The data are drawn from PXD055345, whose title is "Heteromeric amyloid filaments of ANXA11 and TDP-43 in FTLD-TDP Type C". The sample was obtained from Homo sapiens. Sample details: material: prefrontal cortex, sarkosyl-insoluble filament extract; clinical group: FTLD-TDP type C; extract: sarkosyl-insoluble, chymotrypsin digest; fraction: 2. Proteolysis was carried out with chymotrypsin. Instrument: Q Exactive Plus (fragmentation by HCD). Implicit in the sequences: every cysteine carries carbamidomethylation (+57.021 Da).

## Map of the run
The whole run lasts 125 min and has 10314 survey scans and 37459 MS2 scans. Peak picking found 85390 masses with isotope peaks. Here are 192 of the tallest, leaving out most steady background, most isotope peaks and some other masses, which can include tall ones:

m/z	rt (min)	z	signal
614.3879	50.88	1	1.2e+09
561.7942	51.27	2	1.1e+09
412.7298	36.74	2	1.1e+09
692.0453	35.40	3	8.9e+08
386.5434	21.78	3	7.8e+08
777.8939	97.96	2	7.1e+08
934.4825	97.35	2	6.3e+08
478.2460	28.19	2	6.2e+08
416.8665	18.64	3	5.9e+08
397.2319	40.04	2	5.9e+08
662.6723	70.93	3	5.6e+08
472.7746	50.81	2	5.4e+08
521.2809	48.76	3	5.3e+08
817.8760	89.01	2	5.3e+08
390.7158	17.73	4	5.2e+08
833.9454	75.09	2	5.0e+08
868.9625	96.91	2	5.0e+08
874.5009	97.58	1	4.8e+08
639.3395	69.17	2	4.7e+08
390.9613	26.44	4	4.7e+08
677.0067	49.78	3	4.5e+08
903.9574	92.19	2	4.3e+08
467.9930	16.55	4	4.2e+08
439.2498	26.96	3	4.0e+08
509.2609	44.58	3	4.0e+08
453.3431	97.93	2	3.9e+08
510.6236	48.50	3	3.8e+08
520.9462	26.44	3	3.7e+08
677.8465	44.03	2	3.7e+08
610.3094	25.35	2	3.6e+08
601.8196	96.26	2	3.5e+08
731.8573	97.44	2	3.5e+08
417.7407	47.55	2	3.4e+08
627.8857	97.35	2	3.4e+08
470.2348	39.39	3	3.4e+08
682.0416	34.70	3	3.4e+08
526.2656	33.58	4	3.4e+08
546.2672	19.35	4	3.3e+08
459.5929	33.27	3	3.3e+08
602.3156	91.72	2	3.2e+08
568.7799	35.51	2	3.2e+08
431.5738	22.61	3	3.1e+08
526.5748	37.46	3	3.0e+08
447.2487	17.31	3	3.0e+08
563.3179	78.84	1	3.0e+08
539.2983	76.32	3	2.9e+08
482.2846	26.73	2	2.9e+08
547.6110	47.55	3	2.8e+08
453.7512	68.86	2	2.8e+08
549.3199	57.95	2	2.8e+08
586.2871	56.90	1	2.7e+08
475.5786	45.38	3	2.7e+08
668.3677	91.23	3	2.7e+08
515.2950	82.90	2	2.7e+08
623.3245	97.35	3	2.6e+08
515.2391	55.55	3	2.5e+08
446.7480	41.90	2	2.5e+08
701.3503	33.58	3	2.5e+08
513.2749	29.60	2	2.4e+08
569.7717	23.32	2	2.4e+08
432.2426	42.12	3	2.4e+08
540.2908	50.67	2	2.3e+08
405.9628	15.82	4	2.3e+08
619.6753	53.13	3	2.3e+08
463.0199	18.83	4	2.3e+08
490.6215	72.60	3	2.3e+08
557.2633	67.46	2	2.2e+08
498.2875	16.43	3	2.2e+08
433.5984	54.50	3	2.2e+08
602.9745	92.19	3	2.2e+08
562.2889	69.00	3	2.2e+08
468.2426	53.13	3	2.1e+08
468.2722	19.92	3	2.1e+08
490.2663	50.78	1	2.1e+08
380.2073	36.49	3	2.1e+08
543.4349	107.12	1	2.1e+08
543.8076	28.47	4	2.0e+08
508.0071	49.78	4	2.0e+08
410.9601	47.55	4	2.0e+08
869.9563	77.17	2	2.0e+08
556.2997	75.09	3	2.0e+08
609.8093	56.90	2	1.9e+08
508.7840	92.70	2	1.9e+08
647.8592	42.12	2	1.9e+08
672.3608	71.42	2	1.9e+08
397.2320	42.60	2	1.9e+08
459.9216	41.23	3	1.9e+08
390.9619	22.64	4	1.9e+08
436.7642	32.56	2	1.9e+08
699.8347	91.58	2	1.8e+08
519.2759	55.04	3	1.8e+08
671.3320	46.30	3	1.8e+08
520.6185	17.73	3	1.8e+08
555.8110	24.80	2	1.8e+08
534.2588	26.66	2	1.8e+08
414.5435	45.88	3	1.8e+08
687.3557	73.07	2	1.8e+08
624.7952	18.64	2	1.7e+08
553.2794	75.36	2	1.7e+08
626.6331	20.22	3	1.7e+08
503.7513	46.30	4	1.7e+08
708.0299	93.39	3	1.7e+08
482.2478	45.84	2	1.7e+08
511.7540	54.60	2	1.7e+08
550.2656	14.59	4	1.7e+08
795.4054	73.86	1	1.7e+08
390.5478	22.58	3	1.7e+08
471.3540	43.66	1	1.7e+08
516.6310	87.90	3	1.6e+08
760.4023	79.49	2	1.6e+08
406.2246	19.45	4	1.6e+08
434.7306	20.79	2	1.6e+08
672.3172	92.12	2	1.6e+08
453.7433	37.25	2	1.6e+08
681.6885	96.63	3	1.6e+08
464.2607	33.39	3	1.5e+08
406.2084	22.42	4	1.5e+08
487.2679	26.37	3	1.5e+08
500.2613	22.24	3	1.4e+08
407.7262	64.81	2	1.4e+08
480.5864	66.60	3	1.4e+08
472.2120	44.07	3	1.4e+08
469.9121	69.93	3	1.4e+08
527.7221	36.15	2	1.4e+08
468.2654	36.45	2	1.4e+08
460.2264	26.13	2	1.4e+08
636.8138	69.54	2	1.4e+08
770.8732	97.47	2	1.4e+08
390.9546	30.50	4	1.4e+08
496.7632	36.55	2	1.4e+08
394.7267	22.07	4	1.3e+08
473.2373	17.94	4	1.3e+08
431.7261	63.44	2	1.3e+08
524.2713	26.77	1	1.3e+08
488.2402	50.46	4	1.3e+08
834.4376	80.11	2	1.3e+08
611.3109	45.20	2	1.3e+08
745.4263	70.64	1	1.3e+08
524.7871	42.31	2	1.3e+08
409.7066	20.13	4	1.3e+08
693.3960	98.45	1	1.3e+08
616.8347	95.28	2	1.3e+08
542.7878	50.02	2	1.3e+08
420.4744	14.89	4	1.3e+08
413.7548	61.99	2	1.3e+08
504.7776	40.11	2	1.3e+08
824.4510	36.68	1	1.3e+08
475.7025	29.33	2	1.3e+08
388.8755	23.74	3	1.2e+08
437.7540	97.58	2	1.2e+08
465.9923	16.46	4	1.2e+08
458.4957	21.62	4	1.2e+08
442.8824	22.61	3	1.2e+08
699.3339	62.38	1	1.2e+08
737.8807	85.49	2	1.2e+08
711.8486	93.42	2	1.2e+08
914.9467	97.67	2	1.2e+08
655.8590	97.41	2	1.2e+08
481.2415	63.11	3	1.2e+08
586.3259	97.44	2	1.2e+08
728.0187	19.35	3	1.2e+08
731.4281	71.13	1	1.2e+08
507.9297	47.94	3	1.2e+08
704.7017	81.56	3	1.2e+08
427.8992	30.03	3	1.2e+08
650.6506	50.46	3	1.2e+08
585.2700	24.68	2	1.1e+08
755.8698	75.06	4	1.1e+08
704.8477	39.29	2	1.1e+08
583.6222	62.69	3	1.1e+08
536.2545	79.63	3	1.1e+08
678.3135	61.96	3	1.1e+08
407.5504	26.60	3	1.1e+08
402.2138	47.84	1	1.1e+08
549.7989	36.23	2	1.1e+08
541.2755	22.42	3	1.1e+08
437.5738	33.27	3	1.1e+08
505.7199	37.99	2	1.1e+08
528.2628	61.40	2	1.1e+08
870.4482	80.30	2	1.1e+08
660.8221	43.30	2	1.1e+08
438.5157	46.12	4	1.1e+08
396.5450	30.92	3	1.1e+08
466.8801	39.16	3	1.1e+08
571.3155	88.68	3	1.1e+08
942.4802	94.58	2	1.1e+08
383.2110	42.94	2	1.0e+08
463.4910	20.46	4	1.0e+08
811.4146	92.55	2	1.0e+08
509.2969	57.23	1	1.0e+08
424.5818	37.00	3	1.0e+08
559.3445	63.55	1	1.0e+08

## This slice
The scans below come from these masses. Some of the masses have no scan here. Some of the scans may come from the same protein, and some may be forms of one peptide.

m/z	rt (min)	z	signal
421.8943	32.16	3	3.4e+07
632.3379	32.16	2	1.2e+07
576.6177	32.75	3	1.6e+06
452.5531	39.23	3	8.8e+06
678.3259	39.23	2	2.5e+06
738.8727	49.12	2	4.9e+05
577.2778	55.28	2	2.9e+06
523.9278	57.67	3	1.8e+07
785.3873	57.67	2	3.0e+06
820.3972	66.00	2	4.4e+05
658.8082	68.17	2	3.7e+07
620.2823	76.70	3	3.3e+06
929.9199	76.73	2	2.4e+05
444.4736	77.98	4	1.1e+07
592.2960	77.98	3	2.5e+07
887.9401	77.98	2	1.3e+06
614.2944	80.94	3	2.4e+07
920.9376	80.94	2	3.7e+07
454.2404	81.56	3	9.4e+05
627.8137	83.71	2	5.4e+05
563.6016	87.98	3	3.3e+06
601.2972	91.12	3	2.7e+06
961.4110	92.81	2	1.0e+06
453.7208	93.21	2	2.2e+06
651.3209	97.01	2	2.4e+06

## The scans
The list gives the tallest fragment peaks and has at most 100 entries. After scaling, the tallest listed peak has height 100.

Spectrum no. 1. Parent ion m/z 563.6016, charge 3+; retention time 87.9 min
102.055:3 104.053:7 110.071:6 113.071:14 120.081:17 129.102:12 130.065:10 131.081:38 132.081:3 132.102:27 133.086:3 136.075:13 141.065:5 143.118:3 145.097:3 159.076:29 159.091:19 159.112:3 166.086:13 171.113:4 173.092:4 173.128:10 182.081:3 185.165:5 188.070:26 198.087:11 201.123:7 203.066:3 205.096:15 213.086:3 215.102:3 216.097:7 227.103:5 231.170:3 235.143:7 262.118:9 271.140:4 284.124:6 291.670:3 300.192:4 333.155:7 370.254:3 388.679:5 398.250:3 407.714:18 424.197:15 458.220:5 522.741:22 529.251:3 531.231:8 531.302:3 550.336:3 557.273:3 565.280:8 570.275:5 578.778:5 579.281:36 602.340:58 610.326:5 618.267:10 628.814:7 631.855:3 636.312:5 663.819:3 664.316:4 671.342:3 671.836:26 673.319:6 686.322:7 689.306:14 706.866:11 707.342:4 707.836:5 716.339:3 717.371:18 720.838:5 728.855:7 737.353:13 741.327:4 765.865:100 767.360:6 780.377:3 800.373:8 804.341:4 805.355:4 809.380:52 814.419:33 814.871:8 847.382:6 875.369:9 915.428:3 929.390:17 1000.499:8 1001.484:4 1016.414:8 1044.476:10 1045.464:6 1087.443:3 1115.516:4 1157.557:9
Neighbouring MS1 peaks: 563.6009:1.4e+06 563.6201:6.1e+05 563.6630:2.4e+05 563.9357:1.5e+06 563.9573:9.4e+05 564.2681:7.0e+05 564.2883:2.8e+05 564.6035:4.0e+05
Identified fragments: 104.05 -> Imm-M; 131.08 -> a2; 141.07 -> b2-H2O; 143.12 -> GI-CO internal; 159.08 -> b2; 159.09 -> Imm-W; 171.11 -> GI internal; 198.09 -> b3-H2O; 205.10 -> y1; 213.09 -> PD internal; 216.10 -> b3; 284.12 -> PDA internal; 398.25 -> ARGI internal; 407.71 -> y7(2+); 529.25 -> ARDW internal; 531.30 -> y4; 602.34 -> y5; 610.33 -> PDARGI internal; 636.31 -> y10(2+); 671.84 -> y11(2+); 689.31 -> b7; 717.37 -> y6; 737.35 -> y12(2+); 765.87 -> y13(2+); 800.37 -> y14-H2O(2+); 809.38 -> y14(2+); 814.42 -> y7; 1000.50 -> y8; 1115.52 -> y9
Sequence: ASGMARDWPDARGIW
How sure: firm
Alternatives: nothing close
Source protein: Creatine kinase B-type (CKB, P12277) (or a close relative)

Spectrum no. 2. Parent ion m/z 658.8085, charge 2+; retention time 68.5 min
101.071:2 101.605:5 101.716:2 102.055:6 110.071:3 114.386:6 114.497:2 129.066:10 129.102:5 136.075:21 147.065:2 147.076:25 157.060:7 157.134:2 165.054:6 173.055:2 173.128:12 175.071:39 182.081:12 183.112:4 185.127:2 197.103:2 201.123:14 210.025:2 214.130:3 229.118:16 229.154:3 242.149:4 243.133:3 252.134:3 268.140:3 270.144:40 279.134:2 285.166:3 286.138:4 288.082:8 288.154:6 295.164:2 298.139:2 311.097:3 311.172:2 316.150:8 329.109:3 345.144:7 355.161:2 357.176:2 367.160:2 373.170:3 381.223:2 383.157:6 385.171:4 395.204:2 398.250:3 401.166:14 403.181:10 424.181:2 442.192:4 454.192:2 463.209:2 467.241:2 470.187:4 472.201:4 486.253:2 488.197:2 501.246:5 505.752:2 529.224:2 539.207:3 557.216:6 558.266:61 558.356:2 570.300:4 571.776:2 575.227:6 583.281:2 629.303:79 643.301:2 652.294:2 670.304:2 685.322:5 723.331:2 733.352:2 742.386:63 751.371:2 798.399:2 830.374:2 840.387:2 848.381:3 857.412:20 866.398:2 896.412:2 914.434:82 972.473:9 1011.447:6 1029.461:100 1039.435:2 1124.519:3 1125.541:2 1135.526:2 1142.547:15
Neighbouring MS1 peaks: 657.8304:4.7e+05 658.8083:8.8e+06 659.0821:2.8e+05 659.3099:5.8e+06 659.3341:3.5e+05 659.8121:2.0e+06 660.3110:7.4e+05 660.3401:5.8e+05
Identified fragments: 101.07 -> AG-CO internal; 129.07 -> AG internal; 136.08 -> Imm-Y; 147.08 -> a2; 157.06 -> b2-H2O; 157.13 -> LA-CO internal; 173.06 -> DG internal; 173.13 -> SL-CO internal; 175.07 -> b2; 182.08 -> y1; 183.11 -> SL-H2O internal; 185.13 -> LA internal; 201.12 -> SL internal; 214.13 -> GR internal; 229.12 -> LD internal; 242.15 -> LAG internal; 270.14 -> b3-H2O; 285.17 -> AGR internal; 286.14 -> LDG internal; 288.08 -> DGD internal; 288.15 -> b3; 298.14 -> SLD-H2O internal; 316.15 -> SLD internal; 345.14 -> y2; 357.18 -> GDLA internal; 373.17 -> SLDG internal; 385.17 -> b4-H2O; 398.25 -> LAGR internal; 401.17 -> LDGD internal; 403.18 -> b4; 442.19 -> b5-H2O; 501.25 -> y3; 557.22 -> b6-H2O; 558.27 -> y4; 571.78 -> y10(2+); 575.23 -> b6; 629.30 -> y5; 670.30 -> b7-H2O; 742.39 -> y6; 840.39 -> y7-NH3; 857.41 -> y7; 914.43 -> y8; 972.47 -> b10; 1011.45 -> y9-H2O; 1029.46 -> y9; 1135.53 -> b11; 1142.55 -> y10
Sequence: SSLDGDLAGRYY
How sure: firm
Alternatives: nothing close
Source protein: Creatine kinase B-type (CKB, P12277)

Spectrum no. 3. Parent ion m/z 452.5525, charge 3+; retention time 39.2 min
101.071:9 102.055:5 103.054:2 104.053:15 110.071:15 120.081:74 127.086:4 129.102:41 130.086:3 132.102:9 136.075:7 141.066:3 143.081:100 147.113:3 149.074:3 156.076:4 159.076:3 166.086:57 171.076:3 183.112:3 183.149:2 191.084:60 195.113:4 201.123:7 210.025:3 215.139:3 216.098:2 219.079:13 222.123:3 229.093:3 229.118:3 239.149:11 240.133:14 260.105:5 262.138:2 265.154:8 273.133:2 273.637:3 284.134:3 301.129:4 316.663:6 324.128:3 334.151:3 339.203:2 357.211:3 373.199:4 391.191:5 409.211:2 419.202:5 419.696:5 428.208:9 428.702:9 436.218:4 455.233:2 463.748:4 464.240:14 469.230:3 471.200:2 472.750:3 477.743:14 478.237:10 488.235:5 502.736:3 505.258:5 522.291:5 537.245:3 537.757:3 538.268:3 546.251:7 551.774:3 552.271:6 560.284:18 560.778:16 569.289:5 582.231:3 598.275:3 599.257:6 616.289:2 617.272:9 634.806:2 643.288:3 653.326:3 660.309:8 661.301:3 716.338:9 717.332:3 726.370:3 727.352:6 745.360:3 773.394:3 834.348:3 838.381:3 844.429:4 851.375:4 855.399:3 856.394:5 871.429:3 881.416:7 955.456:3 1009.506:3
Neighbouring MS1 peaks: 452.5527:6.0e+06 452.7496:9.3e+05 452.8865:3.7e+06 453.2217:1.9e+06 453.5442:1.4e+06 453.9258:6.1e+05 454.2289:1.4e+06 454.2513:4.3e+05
Identified fragments: 101.07 -> Imm-Q; 102.06 -> Imm-E; 104.05 -> Imm-M; 120.08 -> Imm-F; 166.09 -> y1; 191.08 -> a2; 219.08 -> b2; 229.09 -> GGN internal; 229.12 -> b4-H2O(2+); 265.15 -> y2; 339.20 -> KEV-H2O internal; 357.21 -> KEV internal; 505.26 -> y9(2+); 522.29 -> y4; 537.25 -> b10-H2O(2+); 546.25 -> b10(2+); 560.28 -> y10-H2O(2+); 560.78 -> y10-NH3(2+); 569.29 -> y10(2+); 634.81 -> y11(2+); 653.33 -> y5; 881.42 -> y8; 1009.51 -> y9
Sequence: SMQKGGNMKEVF
How sure: firm
Alternatives: nothing close
Source protein: Creatine kinase B-type (CKB, P12277)

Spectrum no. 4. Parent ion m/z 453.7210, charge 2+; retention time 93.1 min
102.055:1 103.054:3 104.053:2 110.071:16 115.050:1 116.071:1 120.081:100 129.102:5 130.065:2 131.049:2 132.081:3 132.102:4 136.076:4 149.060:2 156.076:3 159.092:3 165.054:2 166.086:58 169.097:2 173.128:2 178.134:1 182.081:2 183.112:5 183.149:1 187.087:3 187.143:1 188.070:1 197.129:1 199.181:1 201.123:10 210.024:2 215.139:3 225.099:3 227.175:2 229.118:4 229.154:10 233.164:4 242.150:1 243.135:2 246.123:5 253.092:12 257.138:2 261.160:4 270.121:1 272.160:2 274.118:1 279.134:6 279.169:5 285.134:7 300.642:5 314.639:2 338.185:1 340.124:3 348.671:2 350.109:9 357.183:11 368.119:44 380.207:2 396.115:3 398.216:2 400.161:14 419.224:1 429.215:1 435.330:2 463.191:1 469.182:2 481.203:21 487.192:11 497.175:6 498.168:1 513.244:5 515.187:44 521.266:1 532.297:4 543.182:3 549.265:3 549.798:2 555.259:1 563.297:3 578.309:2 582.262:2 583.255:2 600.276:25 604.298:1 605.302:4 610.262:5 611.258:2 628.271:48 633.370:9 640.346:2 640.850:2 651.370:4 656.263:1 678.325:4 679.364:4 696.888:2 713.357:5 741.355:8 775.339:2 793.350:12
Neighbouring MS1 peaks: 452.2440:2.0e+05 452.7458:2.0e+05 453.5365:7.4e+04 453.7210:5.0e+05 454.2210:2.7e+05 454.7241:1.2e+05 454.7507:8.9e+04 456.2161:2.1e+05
Identified fragments: 110.07 -> Imm-H; 120.08 -> Imm-F; 166.09 -> y1; 201.12 -> a2; 225.10 -> DH-CO internal; 229.12 -> b2; 253.09 -> DH internal; 257.14 -> HF-CO internal; 261.16 -> y2-H2O; 279.17 -> y2; 285.13 -> HF internal; 314.64 -> b5(2+); 368.12 -> DDH internal; 398.22 -> HFL internal; 400.16 -> DHF internal; 463.19 -> b4-H2O; 481.20 -> b4; 513.24 -> DHFL internal; 515.19 -> DDHF internal; 563.30 -> y4; 600.28 -> a5; 610.26 -> b5-H2O; 628.27 -> b5; 678.33 -> y5; 713.36 -> a6; 741.36 -> b6; 775.34 -> y6-H2O; 793.35 -> y6
Sequence: IDDHFLF
How sure: good
Alternatives: nothing close
Source protein: Creatine kinase B-type (CKB, P12277) (or a close relative)

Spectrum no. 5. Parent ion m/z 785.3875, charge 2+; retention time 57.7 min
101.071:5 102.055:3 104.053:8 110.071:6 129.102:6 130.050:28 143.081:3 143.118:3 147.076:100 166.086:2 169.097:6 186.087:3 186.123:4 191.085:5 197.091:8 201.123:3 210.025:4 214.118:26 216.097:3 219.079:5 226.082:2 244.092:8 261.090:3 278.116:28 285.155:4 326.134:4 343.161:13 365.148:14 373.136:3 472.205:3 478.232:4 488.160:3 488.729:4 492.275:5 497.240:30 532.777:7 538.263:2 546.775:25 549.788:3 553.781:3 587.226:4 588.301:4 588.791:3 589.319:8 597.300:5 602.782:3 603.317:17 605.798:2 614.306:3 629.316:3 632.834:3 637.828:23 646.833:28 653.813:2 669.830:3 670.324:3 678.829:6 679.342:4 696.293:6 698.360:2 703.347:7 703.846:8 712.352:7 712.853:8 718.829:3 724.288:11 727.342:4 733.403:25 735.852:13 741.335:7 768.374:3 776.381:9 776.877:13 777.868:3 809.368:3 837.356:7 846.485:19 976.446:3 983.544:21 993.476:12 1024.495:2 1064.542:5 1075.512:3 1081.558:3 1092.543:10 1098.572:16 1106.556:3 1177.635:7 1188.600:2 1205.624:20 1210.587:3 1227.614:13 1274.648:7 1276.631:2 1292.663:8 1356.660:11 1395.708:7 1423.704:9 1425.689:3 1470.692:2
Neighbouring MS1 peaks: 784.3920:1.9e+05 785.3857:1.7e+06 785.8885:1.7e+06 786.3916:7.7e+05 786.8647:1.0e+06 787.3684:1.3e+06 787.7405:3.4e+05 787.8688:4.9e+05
Identified fragments: 101.07 -> Imm-Q; 102.06 -> Imm-E; 104.05 -> Imm-M; 110.07 -> Imm-H; 130.05 -> y1-NH3; 147.08 -> y1; 186.12 -> a2; 191.09 -> SM-CO internal; 197.09 -> b2-NH3; 201.12 -> IS internal; 214.12 -> b2; 216.10 -> NE-CO internal; 219.08 -> SM internal; 226.08 -> NE-H2O internal; 244.09 -> NE internal; 261.09 -> y2-NH3; 278.12 -> y2; 326.13 -> b3-NH3; 343.16 -> b3; 365.15 -> y3; 373.14 -> NEE internal; 472.21 -> b4; 478.23 -> y4; 488.16 -> NEED internal; 488.73 -> b8-NH3(2+); 492.28 -> y8(2+); 497.24 -> b8(2+); 538.26 -> b9-NH3(2+); 546.78 -> b9(2+); 549.79 -> y9(2+); 587.23 -> b5; 603.32 -> b10(2+); 605.80 -> y10-NH3(2+); 614.31 -> y10(2+); 637.83 -> b11-H2O(2+); 646.83 -> b11(2+); 669.83 -> y11-H2O(2+); 670.32 -> y11-NH3(2+); 678.83 -> y11(2+); 696.29 -> a6; 703.35 -> b12-H2O(2+); 703.85 -> b12-NH3(2+); 712.35 -> b12(2+); 712.85 -> b12(2+) M+1; 724.29 -> b6; 727.34 -> y12-NH3(2+); 733.40 -> y6; 735.85 -> y12(2+); 776.38 -> prec-H2O(2+); 776.88 -> prec-NH3(2+); 846.49 -> y7; 976.45 -> b8-NH3; 983.54 -> y8; 993.48 -> b8; 1064.54 -> a9; 1075.51 -> b9-NH3; 1092.54 -> b9; 1098.57 -> y9; 1177.64 -> a10; 1188.60 -> b10-NH3; 1205.62 -> b10; 1210.59 -> y10-NH3; 1227.61 -> y10; 1274.65 -> b11-H2O; 1292.66 -> b11; 1356.66 -> y11; 1395.71 -> a12; 1423.70 -> b12; 1470.69 -> y12
Sequence: VNEEDHLRVISMQ
How sure: firm
Alternatives: nothing close
Source protein: Creatine kinase B-type (CKB, P12277)

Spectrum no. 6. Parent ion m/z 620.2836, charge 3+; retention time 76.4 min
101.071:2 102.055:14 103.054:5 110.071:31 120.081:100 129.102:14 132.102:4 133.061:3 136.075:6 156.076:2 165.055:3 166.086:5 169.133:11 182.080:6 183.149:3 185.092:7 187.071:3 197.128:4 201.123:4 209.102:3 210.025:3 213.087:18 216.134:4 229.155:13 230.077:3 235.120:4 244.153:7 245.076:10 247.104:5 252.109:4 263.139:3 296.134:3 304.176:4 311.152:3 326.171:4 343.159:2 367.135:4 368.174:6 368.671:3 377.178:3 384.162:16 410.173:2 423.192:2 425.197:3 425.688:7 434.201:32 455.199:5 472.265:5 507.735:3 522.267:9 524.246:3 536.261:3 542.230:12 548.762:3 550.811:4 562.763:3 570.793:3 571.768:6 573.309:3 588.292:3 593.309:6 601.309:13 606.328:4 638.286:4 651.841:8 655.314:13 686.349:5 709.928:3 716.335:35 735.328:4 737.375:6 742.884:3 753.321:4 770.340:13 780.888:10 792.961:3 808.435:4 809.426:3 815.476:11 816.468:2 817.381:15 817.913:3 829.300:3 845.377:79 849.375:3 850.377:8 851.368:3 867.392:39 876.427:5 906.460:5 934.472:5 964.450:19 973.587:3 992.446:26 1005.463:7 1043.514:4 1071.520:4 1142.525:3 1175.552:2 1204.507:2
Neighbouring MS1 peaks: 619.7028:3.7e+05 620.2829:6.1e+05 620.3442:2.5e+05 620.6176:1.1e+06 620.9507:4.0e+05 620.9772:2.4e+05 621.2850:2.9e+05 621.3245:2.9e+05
Identified fragments: 102.06 -> Imm-E; 110.07 -> Imm-H; 120.08 -> Imm-F; 133.06 -> y1; 185.09 -> PD-CO internal; 201.12 -> LS internal; 209.10 -> AH internal; 213.09 -> PD internal; 230.08 -> y2-NH3; 245.08 -> ED internal; 247.10 -> y2; 252.11 -> HN internal; 296.13 -> SAH internal; 304.18 -> b2; 326.17 -> PDL internal; 367.14 -> y3-NH3; 384.16 -> y3; 423.19 -> b7(2+); 425.20 -> y8-H2O(2+); 425.69 -> y8-NH3(2+); 434.20 -> y8(2+); 455.20 -> y4; 472.27 -> b4; 507.74 -> y9(2+); 542.23 -> y5; 573.31 -> a5; 601.31 -> b5; 638.29 -> y6-NH3; 655.31 -> y6; 716.34 -> b6; 753.32 -> y7-NH3; 770.34 -> y7; 817.38 -> a7; 845.38 -> b7; 849.38 -> y8-H2O; 867.39 -> y8; 964.45 -> a8; 992.45 -> b8
Sequence: RFPAEDEFPDLSAHNN
How sure: firm
Alternatives: nothing close
Source protein: Creatine kinase B-type (CKB, P12277)

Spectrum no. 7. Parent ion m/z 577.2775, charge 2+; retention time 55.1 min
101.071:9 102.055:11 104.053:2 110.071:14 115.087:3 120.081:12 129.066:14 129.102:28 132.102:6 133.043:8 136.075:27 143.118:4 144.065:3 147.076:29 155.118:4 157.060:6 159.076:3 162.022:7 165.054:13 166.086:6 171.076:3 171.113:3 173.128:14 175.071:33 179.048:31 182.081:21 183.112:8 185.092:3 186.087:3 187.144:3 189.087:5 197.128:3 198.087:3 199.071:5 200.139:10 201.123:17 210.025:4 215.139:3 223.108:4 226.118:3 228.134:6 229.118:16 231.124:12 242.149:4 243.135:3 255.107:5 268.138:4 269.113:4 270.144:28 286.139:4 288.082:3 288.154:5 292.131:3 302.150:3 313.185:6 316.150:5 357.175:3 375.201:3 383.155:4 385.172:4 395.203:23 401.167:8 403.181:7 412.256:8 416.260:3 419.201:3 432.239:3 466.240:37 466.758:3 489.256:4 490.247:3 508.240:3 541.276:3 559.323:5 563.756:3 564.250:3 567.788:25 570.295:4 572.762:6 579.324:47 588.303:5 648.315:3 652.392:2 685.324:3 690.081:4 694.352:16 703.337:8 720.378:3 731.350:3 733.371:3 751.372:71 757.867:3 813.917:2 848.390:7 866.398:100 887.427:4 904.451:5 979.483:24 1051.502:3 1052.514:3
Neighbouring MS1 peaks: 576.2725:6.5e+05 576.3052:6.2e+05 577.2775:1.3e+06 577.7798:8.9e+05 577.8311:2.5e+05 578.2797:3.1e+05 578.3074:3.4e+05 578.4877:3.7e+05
Compared with scan 2, this peptide measures about 163.06 Da lighter. The peaks in common include that scan's b2, b3, b4 and y1. Moved by the same mass: scan 2's y4 to 395.20 (y3 here), y5 to 466.24 (y4 here), y6 to 579.32 (y5 here), y7 to 694.35 (y6 here), y8 to 751.37 (y7 here).
Identified fragments: 101.07 -> AG-CO internal; 129.07 -> AG internal; 136.08 -> Imm-Y; 147.08 -> a2; 157.06 -> b2-H2O; 173.13 -> SL-CO internal; 175.07 -> b2; 182.08 -> y1; 183.11 -> SL-H2O internal; 201.12 -> SL internal; 229.12 -> LD internal; 242.15 -> LAG internal; 270.14 -> b3-H2O; 286.14 -> LDG internal; 288.08 -> DGD internal; 288.15 -> b3; 316.15 -> SLD internal; 357.18 -> GDLA internal; 385.17 -> b4-H2O; 395.20 -> y3; 401.17 -> LDGD internal; 403.18 -> b4; 466.24 -> y4; 490.25 -> y9(2+); 579.32 -> y5; 694.35 -> y6; 751.37 -> y7; 848.39 -> y8-H2O; 866.40 -> y8; 979.48 -> y9
Sequence: SSLDGDLAGRY
How sure: firm
Alternatives: nothing close
Source protein: Creatine kinase B-type (CKB, P12277)

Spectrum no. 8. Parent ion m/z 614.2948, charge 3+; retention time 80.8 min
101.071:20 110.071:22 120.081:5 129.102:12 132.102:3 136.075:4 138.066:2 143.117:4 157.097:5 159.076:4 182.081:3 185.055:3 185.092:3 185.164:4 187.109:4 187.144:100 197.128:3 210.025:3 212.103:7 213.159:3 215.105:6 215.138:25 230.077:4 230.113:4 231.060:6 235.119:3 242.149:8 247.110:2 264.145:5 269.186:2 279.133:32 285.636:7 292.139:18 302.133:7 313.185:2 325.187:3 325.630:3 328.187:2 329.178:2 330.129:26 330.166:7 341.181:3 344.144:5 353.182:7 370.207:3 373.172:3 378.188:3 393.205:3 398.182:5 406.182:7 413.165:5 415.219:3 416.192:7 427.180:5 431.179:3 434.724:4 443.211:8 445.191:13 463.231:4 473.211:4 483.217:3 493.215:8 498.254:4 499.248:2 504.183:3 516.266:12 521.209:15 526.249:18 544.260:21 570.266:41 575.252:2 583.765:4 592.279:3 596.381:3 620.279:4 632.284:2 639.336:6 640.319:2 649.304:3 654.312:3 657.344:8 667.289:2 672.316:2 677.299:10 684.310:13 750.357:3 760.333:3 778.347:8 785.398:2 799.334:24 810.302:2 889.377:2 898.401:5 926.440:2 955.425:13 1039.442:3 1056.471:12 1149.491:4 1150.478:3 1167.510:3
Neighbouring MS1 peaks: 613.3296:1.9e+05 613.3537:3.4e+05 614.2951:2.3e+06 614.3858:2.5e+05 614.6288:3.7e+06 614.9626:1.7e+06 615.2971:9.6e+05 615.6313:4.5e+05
Identified fragments: 101.07 -> Imm-Q; 110.07 -> Imm-H; 129.10 -> GV-CO internal; 136.08 -> Imm-Y; 157.10 -> GV internal; 159.08 -> TG internal; 182.08 -> y1; 185.16 -> VI-CO internal; 187.14 -> a2; 197.13 -> b2-H2O; 212.10 -> NP internal; 213.16 -> VI internal; 215.14 -> b2; 230.08 -> DN internal; 230.11 -> QT internal; 231.06 -> DD internal; 235.12 -> HP internal; 242.15 -> IQ internal; 279.13 -> y2; 285.64 -> y5(2+); 292.14 -> PGH internal; 328.19 -> DVI internal; 330.13 -> DDV internal; 330.17 -> b3; 344.14 -> LDD internal; 373.17 -> TGVD internal; 398.18 -> y3-H2O; 406.18 -> NPGH internal; 416.19 -> y3; 427.18 -> b4-H2O; 443.21 -> LDDV internal; 445.19 -> b4; 473.21 -> y4; 516.27 -> a5; 526.25 -> b5-H2O; 544.26 -> b5; 570.27 -> y5; 583.77 -> y11-H2O(2+); 639.34 -> b6-H2O; 649.30 -> y12(2+); 657.34 -> b6; 684.31 -> y6; 785.40 -> b7; 799.33 -> y7; 898.40 -> y8; 926.44 -> b9-NH3; 955.43 -> y9; 1039.44 -> y10-NH3; 1056.47 -> y10; 1167.51 -> y11-NH3
Sequence: TLDDVIQTGVDNPGHPY
How sure: firm
Alternatives: nothing close
Source protein: Creatine kinase B-type (CKB, P12277)

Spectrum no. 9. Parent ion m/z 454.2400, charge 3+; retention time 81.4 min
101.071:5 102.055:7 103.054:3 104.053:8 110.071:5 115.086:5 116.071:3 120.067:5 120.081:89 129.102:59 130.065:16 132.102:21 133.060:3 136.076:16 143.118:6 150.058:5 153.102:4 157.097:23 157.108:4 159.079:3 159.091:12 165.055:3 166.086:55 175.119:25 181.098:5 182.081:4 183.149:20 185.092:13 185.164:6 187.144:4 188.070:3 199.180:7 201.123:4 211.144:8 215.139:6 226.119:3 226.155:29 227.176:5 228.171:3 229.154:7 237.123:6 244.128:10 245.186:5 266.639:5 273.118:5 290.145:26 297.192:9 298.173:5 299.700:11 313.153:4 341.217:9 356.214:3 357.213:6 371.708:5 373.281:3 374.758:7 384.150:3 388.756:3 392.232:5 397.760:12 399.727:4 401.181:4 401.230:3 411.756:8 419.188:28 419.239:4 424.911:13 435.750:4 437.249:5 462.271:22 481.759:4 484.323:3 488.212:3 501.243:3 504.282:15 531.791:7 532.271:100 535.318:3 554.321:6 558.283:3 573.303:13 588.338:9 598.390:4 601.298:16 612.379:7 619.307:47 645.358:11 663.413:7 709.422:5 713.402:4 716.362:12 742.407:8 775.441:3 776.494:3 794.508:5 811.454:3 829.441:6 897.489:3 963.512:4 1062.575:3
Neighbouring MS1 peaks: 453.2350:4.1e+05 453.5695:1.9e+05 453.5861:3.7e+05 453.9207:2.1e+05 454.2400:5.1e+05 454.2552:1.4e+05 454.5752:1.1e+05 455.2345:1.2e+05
Identified fragments: 102.06 -> Imm-E; 120.08 -> Imm-F; 157.11 -> y1-H2O; 175.12 -> y1; 226.12 -> b2-H2O; 244.13 -> b2; 266.64 -> y4(2+); 273.12 -> y2-NH3; 290.15 -> y2; 357.21 -> b3; 371.71 -> y6(2+); 401.18 -> y3-H2O; 419.19 -> y3; 504.28 -> b4; 532.27 -> y4; 601.30 -> b5-H2O; 619.31 -> b5; 645.36 -> y5; 716.36 -> b6; 742.41 -> y6; 829.44 -> b7
Sequence: KDLFDPIIEDR
How sure: firm
Alternatives: nothing close
Source protein: Creatine kinase B-type (CKB, P12277)

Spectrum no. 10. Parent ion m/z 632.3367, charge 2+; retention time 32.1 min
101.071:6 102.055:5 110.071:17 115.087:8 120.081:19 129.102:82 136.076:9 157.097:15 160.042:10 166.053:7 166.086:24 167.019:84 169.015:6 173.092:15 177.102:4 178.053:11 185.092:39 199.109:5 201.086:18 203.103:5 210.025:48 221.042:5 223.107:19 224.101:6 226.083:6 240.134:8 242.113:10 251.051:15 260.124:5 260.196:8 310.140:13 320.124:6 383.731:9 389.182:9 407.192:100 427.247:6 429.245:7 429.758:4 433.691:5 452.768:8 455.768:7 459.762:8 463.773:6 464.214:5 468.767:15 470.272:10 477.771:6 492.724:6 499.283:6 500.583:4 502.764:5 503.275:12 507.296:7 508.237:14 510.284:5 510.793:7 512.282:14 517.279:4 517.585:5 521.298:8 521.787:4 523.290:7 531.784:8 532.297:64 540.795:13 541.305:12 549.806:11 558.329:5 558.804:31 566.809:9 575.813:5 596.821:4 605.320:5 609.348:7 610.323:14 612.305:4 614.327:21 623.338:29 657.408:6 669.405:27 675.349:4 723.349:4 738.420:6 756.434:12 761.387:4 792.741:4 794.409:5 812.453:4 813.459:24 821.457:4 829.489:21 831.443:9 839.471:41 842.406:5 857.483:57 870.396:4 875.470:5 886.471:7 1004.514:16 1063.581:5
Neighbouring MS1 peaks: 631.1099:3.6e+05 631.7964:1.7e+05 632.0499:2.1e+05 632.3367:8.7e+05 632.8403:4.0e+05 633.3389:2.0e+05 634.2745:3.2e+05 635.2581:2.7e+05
Identified fragments: 102.06 -> Imm-E; 120.08 -> Imm-F; 157.10 -> PS-CO internal; 166.09 -> y1; 173.09 -> a2; 185.09 -> PS internal; 199.11 -> TP internal; 201.09 -> b2; 223.11 -> y2; 224.10 -> PSG-H2O internal; 242.11 -> PSG internal; 310.14 -> y3; 389.18 -> y4-H2O; 407.19 -> y4; 429.25 -> b8(2+); 468.77 -> b9-H2O(2+); 470.27 -> b4; 477.77 -> b9(2+); 508.24 -> y5; 512.28 -> b10-H2O(2+); 532.30 -> y10(2+); 540.80 -> b11-H2O(2+); 541.31 -> b5; 596.82 -> y11(2+); 623.34 -> prec-H2O(2+); 669.41 -> b6; 738.42 -> b7-H2O; 756.43 -> b7; 794.41 -> y8; 829.49 -> a8; 839.47 -> b8-H2O; 857.48 -> b8; 1063.58 -> y10
Sequence: AELRAKSTPSGF
How sure: firm
Alternatives: nothing close
Source protein: Creatine kinase B-type (CKB, P12277)

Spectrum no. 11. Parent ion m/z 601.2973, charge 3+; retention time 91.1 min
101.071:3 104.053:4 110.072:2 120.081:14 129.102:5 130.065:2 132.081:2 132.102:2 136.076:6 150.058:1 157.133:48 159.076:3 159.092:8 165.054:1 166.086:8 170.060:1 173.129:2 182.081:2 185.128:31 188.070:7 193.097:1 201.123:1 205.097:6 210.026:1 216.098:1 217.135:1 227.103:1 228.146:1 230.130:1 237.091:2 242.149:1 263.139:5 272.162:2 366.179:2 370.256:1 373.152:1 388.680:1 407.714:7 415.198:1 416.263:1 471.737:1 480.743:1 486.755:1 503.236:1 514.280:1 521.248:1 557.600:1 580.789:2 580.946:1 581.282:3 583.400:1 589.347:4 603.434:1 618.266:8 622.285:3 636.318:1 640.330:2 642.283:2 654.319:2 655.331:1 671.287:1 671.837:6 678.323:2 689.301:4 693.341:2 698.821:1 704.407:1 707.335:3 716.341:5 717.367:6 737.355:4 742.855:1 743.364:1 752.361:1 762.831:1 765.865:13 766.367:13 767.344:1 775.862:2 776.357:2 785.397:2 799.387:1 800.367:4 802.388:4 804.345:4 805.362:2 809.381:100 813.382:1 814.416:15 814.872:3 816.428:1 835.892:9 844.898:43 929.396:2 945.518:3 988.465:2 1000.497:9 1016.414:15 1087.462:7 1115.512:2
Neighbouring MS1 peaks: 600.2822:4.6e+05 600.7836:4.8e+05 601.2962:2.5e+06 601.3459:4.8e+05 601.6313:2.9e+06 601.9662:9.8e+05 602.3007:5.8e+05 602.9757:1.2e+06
Against scan 1, the neutral mass is about 113.09 Da heavier. The peaks in common include scan 1's y7(2+), y8, y9, y10(2+), y11(2+), y12(2+), y13(2+) and y14(2+). Moved by the same mass: scan 1's b2 to 272.16 (b3 here), b7 to 802.39 (b8 here).
Identified fragments: 104.05 -> Imm-M; 157.13 -> a2; 159.08 -> AS internal; 159.09 -> Imm-W; 185.13 -> b2; 205.10 -> y1; 216.10 -> ASG internal; 228.15 -> AR internal; 272.16 -> b3; 407.71 -> y7(2+); 514.28 -> y4-NH3; 636.32 -> y10(2+); 671.84 -> y11(2+); 717.37 -> y6; 737.36 -> y12(2+); 742.86 -> b14(2+); 743.36 -> b14(2+) M+1; 765.87 -> y13(2+); 766.37 -> y13(2+) M+1; 800.37 -> y14-H2O(2+); 802.39 -> b8; 809.38 -> y14(2+); 814.42 -> y7; 835.89 -> y15-H2O(2+); 844.90 -> y15(2+); 988.47 -> b9; 1000.50 -> y8; 1115.51 -> y9
Sequence: LASGMARDWPDARGIW
How sure: firm
Alternatives: nothing close
Source protein: Creatine kinase B-type (CKB, P12277) (or a close relative)

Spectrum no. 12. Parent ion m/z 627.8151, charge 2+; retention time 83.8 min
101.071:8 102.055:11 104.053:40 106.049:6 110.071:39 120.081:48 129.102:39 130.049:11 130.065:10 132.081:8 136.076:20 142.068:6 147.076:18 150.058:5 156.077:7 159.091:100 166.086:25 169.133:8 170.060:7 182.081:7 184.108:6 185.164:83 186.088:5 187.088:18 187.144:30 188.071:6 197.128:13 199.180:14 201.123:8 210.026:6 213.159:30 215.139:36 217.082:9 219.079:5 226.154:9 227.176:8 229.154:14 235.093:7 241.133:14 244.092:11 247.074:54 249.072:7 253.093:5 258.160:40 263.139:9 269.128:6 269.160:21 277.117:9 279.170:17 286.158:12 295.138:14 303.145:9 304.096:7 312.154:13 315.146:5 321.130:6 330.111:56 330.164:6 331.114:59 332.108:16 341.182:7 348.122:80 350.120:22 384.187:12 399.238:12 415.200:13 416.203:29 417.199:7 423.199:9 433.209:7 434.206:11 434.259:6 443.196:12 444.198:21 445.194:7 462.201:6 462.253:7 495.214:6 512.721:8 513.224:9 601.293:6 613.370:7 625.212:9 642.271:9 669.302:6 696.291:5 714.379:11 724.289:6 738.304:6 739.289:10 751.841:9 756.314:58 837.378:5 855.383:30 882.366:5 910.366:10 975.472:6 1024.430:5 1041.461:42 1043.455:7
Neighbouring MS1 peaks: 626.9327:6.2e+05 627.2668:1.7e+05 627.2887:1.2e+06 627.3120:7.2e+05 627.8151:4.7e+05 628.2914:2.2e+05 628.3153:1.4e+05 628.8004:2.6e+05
Identified fragments: 102.06 -> Imm-E; 110.07 -> Imm-H; 159.09 -> Imm-W; 185.16 -> a2; 213.16 -> b2; 269.16 -> y2; 384.19 -> y3; 399.24 -> b3; 495.21 -> y4-H2O; 512.72 -> y8-NH3(2+); 513.22 -> y4; 642.27 -> y5; 738.30 -> y6-H2O; 739.29 -> y6-NH3; 756.31 -> y6; 837.38 -> y7-H2O; 855.38 -> y7; 1024.43 -> y8-NH3; 1041.46 -> y8
Sequence: LVWVNEEDHL as its M+1 isotope
How sure: firm
Alternatives: nothing close
Source protein: Creatine kinase B-type (CKB, P12277) (or a close relative)

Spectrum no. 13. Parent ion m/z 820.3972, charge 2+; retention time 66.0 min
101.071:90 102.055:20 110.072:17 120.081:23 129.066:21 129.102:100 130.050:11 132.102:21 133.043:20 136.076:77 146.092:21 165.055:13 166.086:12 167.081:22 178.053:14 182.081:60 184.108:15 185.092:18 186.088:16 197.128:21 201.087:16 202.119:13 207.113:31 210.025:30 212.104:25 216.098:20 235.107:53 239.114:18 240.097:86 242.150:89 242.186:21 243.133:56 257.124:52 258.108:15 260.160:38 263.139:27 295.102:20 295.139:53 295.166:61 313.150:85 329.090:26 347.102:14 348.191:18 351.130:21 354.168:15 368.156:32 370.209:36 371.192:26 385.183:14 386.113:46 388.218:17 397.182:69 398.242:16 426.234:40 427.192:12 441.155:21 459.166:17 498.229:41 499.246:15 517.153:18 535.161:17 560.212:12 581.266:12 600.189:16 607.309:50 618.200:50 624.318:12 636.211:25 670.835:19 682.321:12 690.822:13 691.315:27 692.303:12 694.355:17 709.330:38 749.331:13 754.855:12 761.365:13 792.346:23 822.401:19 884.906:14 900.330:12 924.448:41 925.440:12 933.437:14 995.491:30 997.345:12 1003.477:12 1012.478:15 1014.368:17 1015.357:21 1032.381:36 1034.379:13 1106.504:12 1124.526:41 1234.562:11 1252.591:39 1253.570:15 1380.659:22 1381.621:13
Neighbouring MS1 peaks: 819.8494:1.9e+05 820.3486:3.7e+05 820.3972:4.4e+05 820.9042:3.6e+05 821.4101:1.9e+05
Identified fragments: 101.07 -> Imm-Q; 102.06 -> Imm-E; 132.10 -> y1; 136.08 -> Imm-Y; 207.11 -> a2; 235.11 -> b2; 242.15 -> y2-H2O; 243.13 -> y2-NH3; 260.16 -> y2; 348.19 -> b3; 370.21 -> y3-H2O; 371.19 -> y3-NH3; 385.18 -> QQQ internal; 388.22 -> y3; 499.25 -> y4-NH3; 690.82 -> b12(2+); 694.36 -> b6; 754.86 -> b13(2+); 924.45 -> b8; 995.49 -> b9; 1124.53 -> b10; 1252.59 -> b11
Sequence: YALKSMTEAEQQQL
How sure: good
Alternatives: nothing close
Source protein: Creatine kinase B-type (CKB, P12277)
Likely co-fragmented peptide: EGCGMTPNANPSQIY, 2+, precursor 819.85. Ions: 182.08 -> y1; 295.17 -> y2; 347.10 -> b3; 535.16 -> b5; 607.31 -> y5; 636.21 -> b6; 1003.48 -> y9; 1032.38 -> b10

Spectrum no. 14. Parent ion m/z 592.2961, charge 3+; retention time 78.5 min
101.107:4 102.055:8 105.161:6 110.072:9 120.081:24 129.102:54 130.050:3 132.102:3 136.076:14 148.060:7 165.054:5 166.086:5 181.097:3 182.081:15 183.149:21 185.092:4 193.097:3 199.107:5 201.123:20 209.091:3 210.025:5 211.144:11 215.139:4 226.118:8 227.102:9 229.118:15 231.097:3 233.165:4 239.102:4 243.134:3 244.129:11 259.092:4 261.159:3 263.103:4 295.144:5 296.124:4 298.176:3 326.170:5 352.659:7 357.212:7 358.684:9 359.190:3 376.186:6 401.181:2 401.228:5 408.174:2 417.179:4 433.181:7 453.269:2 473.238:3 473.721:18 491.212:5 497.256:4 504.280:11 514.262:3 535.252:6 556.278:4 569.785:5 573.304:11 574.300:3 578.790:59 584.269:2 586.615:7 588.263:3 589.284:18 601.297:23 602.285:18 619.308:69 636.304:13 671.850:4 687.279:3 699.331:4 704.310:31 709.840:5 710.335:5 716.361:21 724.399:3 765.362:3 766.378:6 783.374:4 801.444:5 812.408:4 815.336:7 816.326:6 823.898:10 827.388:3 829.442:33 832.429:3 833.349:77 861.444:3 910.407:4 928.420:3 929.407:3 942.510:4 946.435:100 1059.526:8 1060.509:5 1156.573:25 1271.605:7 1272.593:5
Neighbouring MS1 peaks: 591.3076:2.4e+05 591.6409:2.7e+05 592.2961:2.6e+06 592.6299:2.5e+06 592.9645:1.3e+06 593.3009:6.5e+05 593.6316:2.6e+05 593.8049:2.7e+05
Compared with scan 9, this peptide measures about 414.17 Da heavier. Shared peaks include scan 9's b2, b3, b4, b5, b6 and b7. Shifted by that mass, divided by the ion's charge: scan 9's y1 to 589.28 (y5 here), y2 to 704.31 (y6 here), y3 to 833.35 (y7 here), y4 to 946.44 (y8 here), y4(2+) to 473.72 (y8(2+) here).
Identified fragments: 101.11 -> a1; 102.06 -> Imm-E; 110.07 -> Imm-H; 120.08 -> Imm-F; 136.08 -> Imm-Y; 182.08 -> y1; 183.15 -> PI-CO internal; 201.12 -> DL-CO internal; 211.14 -> PI internal; 215.14 -> IE-CO internal; 226.12 -> b2-H2O; 227.10 -> b2-NH3; 229.12 -> DL internal; 233.17 -> LF-CO internal; 239.10 -> y2; 243.13 -> IE internal; 244.13 -> b2; 261.16 -> LF internal; 263.10 -> FD internal; 295.14 -> y5(2+); 296.12 -> y3; 326.17 -> DPI internal; 352.66 -> y6(2+); 357.21 -> b3; 358.68 -> b6(2+); 376.19 -> DLF internal; 401.18 -> EDR internal; 408.17 -> y7-H2O(2+); 417.18 -> y7(2+); 433.18 -> y4; 453.27 -> PIIE internal; 473.24 -> LFDP internal; 473.72 -> y8(2+); 491.21 -> DLFD internal; 504.28 -> b4; 514.26 -> IEDR internal; 569.79 -> y10-H2O(2+); 578.79 -> y10(2+); 586.62 -> prec-NH3(3+); 589.28 -> y5; 601.30 -> b5-H2O; 602.29 -> b5-NH3; 619.31 -> b5; 636.30 -> y11(2+); 671.85 -> b11(2+); 687.28 -> y6-NH3; 699.33 -> b6-NH3; 704.31 -> y6; 709.84 -> y12(2+); 710.34 -> y12(2+) M+1; 716.36 -> b6; 724.40 -> PIIEDR internal; 766.38 -> y13(2+); 801.44 -> a7; 815.34 -> y7-H2O; 816.33 -> y7-NH3; 823.90 -> y14(2+); 829.44 -> b7; 833.35 -> y7; 928.42 -> y8-H2O; 929.41 -> y8-NH3; 946.44 -> y8; 1059.53 -> y9; 1156.57 -> y10; 1271.61 -> y11
Sequence: KDLFDPIIEDRHGGY
How sure: firm
Alternatives: nothing close
Source protein: Creatine kinase B-type (CKB, P12277)

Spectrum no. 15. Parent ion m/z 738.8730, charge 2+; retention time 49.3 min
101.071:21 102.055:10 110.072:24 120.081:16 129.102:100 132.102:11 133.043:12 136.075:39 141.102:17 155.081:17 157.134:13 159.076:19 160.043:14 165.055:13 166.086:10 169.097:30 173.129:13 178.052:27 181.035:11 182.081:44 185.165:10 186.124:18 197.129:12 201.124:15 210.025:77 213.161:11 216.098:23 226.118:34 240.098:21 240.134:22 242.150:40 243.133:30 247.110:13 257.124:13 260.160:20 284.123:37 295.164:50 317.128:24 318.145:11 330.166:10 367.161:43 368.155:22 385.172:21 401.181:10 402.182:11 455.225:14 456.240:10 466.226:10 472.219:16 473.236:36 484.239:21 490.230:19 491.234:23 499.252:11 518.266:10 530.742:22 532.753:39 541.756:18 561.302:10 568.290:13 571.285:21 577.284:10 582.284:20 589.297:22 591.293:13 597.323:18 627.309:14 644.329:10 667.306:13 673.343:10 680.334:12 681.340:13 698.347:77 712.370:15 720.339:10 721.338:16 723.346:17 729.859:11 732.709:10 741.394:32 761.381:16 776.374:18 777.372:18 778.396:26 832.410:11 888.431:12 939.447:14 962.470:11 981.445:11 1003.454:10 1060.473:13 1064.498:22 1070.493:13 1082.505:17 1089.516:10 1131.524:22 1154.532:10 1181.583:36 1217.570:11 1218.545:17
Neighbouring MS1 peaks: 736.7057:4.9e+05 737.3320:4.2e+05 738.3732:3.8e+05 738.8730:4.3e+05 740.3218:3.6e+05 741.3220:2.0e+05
Compared with scan 13, this peptide measures about 163.05 Da lighter. Recurring here: that scan's y1 and y2. Shifted by that mass: that scan's b8 to 761.38 (b7 here).
Identified fragments: 101.07 -> Imm-Q; 102.06 -> Imm-E; 132.10 -> y1; 157.13 -> a2; 242.15 -> y2-H2O; 243.13 -> y2-NH3; 260.16 -> y2; 472.22 -> b9-H2O(2+); 499.25 -> y4-NH3; 627.31 -> y5-H2O; 698.35 -> y6-H2O; 729.86 -> prec-H2O(2+); 761.38 -> b7; 832.41 -> b8; 1060.47 -> y9-NH3; 1089.52 -> b10; 1217.57 -> b11
Sequence: ALKSMTEAEQQQL
How sure: good
Alternatives: nothing close
Source protein: Creatine kinase B-type (CKB, P12277)

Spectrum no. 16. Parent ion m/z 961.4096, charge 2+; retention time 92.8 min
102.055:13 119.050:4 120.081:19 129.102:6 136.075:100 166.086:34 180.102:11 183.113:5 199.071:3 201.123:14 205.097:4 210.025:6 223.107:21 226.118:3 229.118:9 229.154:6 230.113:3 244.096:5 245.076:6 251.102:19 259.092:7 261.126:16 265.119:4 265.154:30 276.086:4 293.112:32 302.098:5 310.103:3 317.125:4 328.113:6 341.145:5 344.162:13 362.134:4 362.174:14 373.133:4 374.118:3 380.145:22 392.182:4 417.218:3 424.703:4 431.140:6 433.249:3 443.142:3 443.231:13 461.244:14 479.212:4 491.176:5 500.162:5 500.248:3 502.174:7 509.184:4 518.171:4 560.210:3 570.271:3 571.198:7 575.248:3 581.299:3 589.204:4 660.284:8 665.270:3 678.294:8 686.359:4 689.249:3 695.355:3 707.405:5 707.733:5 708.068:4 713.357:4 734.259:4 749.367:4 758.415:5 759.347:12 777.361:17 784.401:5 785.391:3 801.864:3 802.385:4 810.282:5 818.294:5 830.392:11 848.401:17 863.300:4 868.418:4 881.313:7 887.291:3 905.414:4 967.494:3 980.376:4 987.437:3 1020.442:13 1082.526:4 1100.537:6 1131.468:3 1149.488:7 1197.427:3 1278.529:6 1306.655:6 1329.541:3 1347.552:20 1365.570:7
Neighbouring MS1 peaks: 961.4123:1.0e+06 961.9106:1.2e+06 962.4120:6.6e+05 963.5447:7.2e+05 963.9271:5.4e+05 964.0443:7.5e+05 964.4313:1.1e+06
Identified fragments: 102.06 -> Imm-E; 120.08 -> Imm-F; 136.08 -> Imm-Y; 166.09 -> y1; 183.11 -> TV-H2O internal; 201.12 -> TV internal; 223.11 -> SY-CO internal; 229.12 -> EV internal; 245.08 -> DE internal; 251.10 -> SY internal; 259.09 -> EE internal; 261.13 -> b2; 265.12 -> YE-CO internal; 265.15 -> y2; 293.11 -> YE internal; 302.10 -> GDE internal; 317.13 -> VGC internal; 344.16 -> b3-H2O; 362.13 -> ESY-H2O internal; 362.17 -> b3; 373.13 -> AGDE internal; 374.12 -> DEE internal; 380.15 -> ESY internal; 392.18 -> YEV internal; 431.14 -> GDEE internal; 433.25 -> a4; 443.23 -> b4-H2O; 461.24 -> b4; 479.21 -> SYEV internal; 500.25 -> b5-H2O; 509.18 -> EESY internal; 660.28 -> b6-H2O; 678.29 -> b6; 749.37 -> a7; 759.35 -> b7-H2O; 777.36 -> b7; 784.40 -> b8-CH4SO; 830.39 -> b8-H2O; 848.40 -> b8; 905.41 -> b9; 1020.44 -> b10; 1131.47 -> b11-H2O; 1149.49 -> b11; 1278.53 -> b12; 1347.55 -> b13-H2O; 1365.57 -> b13
Sequence: IM[+15.9949]TVGCVAGDEESYEVF
How sure: firm
Alternatives: nothing close
Source protein: Creatine kinase B-type (CKB, P12277) (or a close relative)

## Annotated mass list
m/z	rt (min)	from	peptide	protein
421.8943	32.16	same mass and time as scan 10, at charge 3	AELRAKSTPSGF	CKB
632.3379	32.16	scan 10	AELRAKSTPSGF	CKB
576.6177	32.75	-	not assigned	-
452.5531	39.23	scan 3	SMQKGGNMKEVF	CKB
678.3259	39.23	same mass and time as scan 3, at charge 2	SMQKGGNMKEVF	CKB
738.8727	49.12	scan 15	ALKSMTEAEQQQL	CKB
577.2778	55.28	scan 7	SSLDGDLAGRY	CKB
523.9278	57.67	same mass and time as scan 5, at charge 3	VNEEDHLRVISMQ	CKB
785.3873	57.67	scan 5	VNEEDHLRVISMQ	CKB
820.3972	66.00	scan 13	YALKSMTEAEQQQL	CKB
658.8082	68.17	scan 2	SSLDGDLAGRYY	CKB
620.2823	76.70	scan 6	RFPAEDEFPDLSAHNN	CKB
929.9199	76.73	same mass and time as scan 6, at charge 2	RFPAEDEFPDLSAHNN	CKB
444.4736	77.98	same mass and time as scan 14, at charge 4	KDLFDPIIEDRHGGY	CKB
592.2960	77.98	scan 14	KDLFDPIIEDRHGGY	CKB
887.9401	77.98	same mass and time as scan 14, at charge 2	KDLFDPIIEDRHGGY	CKB
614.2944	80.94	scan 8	TLDDVIQTGVDNPGHPY	CKB
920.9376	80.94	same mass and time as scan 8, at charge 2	TLDDVIQTGVDNPGHPY	CKB
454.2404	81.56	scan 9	KDLFDPIIEDR	CKB
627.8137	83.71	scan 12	LVWVNEEDHL as its M+1 isotope	CKB (or a close relative)
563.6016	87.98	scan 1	ASGMARDWPDARGIW	CKB (or a close relative)
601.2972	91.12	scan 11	LASGMARDWPDARGIW	CKB (or a close relative)
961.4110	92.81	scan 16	IM[+15.9949]TVGCVAGDEESYEVF	CKB (or a close relative)
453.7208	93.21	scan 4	IDDHFLF	CKB (or a close relative)
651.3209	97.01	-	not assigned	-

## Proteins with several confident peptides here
- Scans 1, 2, 3, 4, 5, 6, 7, 8, 9, 10, 11, 12, 13, 14, 15 and 16: 16 peptides of Creatine kinase B-type (CKB, P12277). These scans cover residues 13-28, 40-100, 163-194, 203-218 and 226-250 of its 381 residues. 5 of the peptides could also come from a close relative.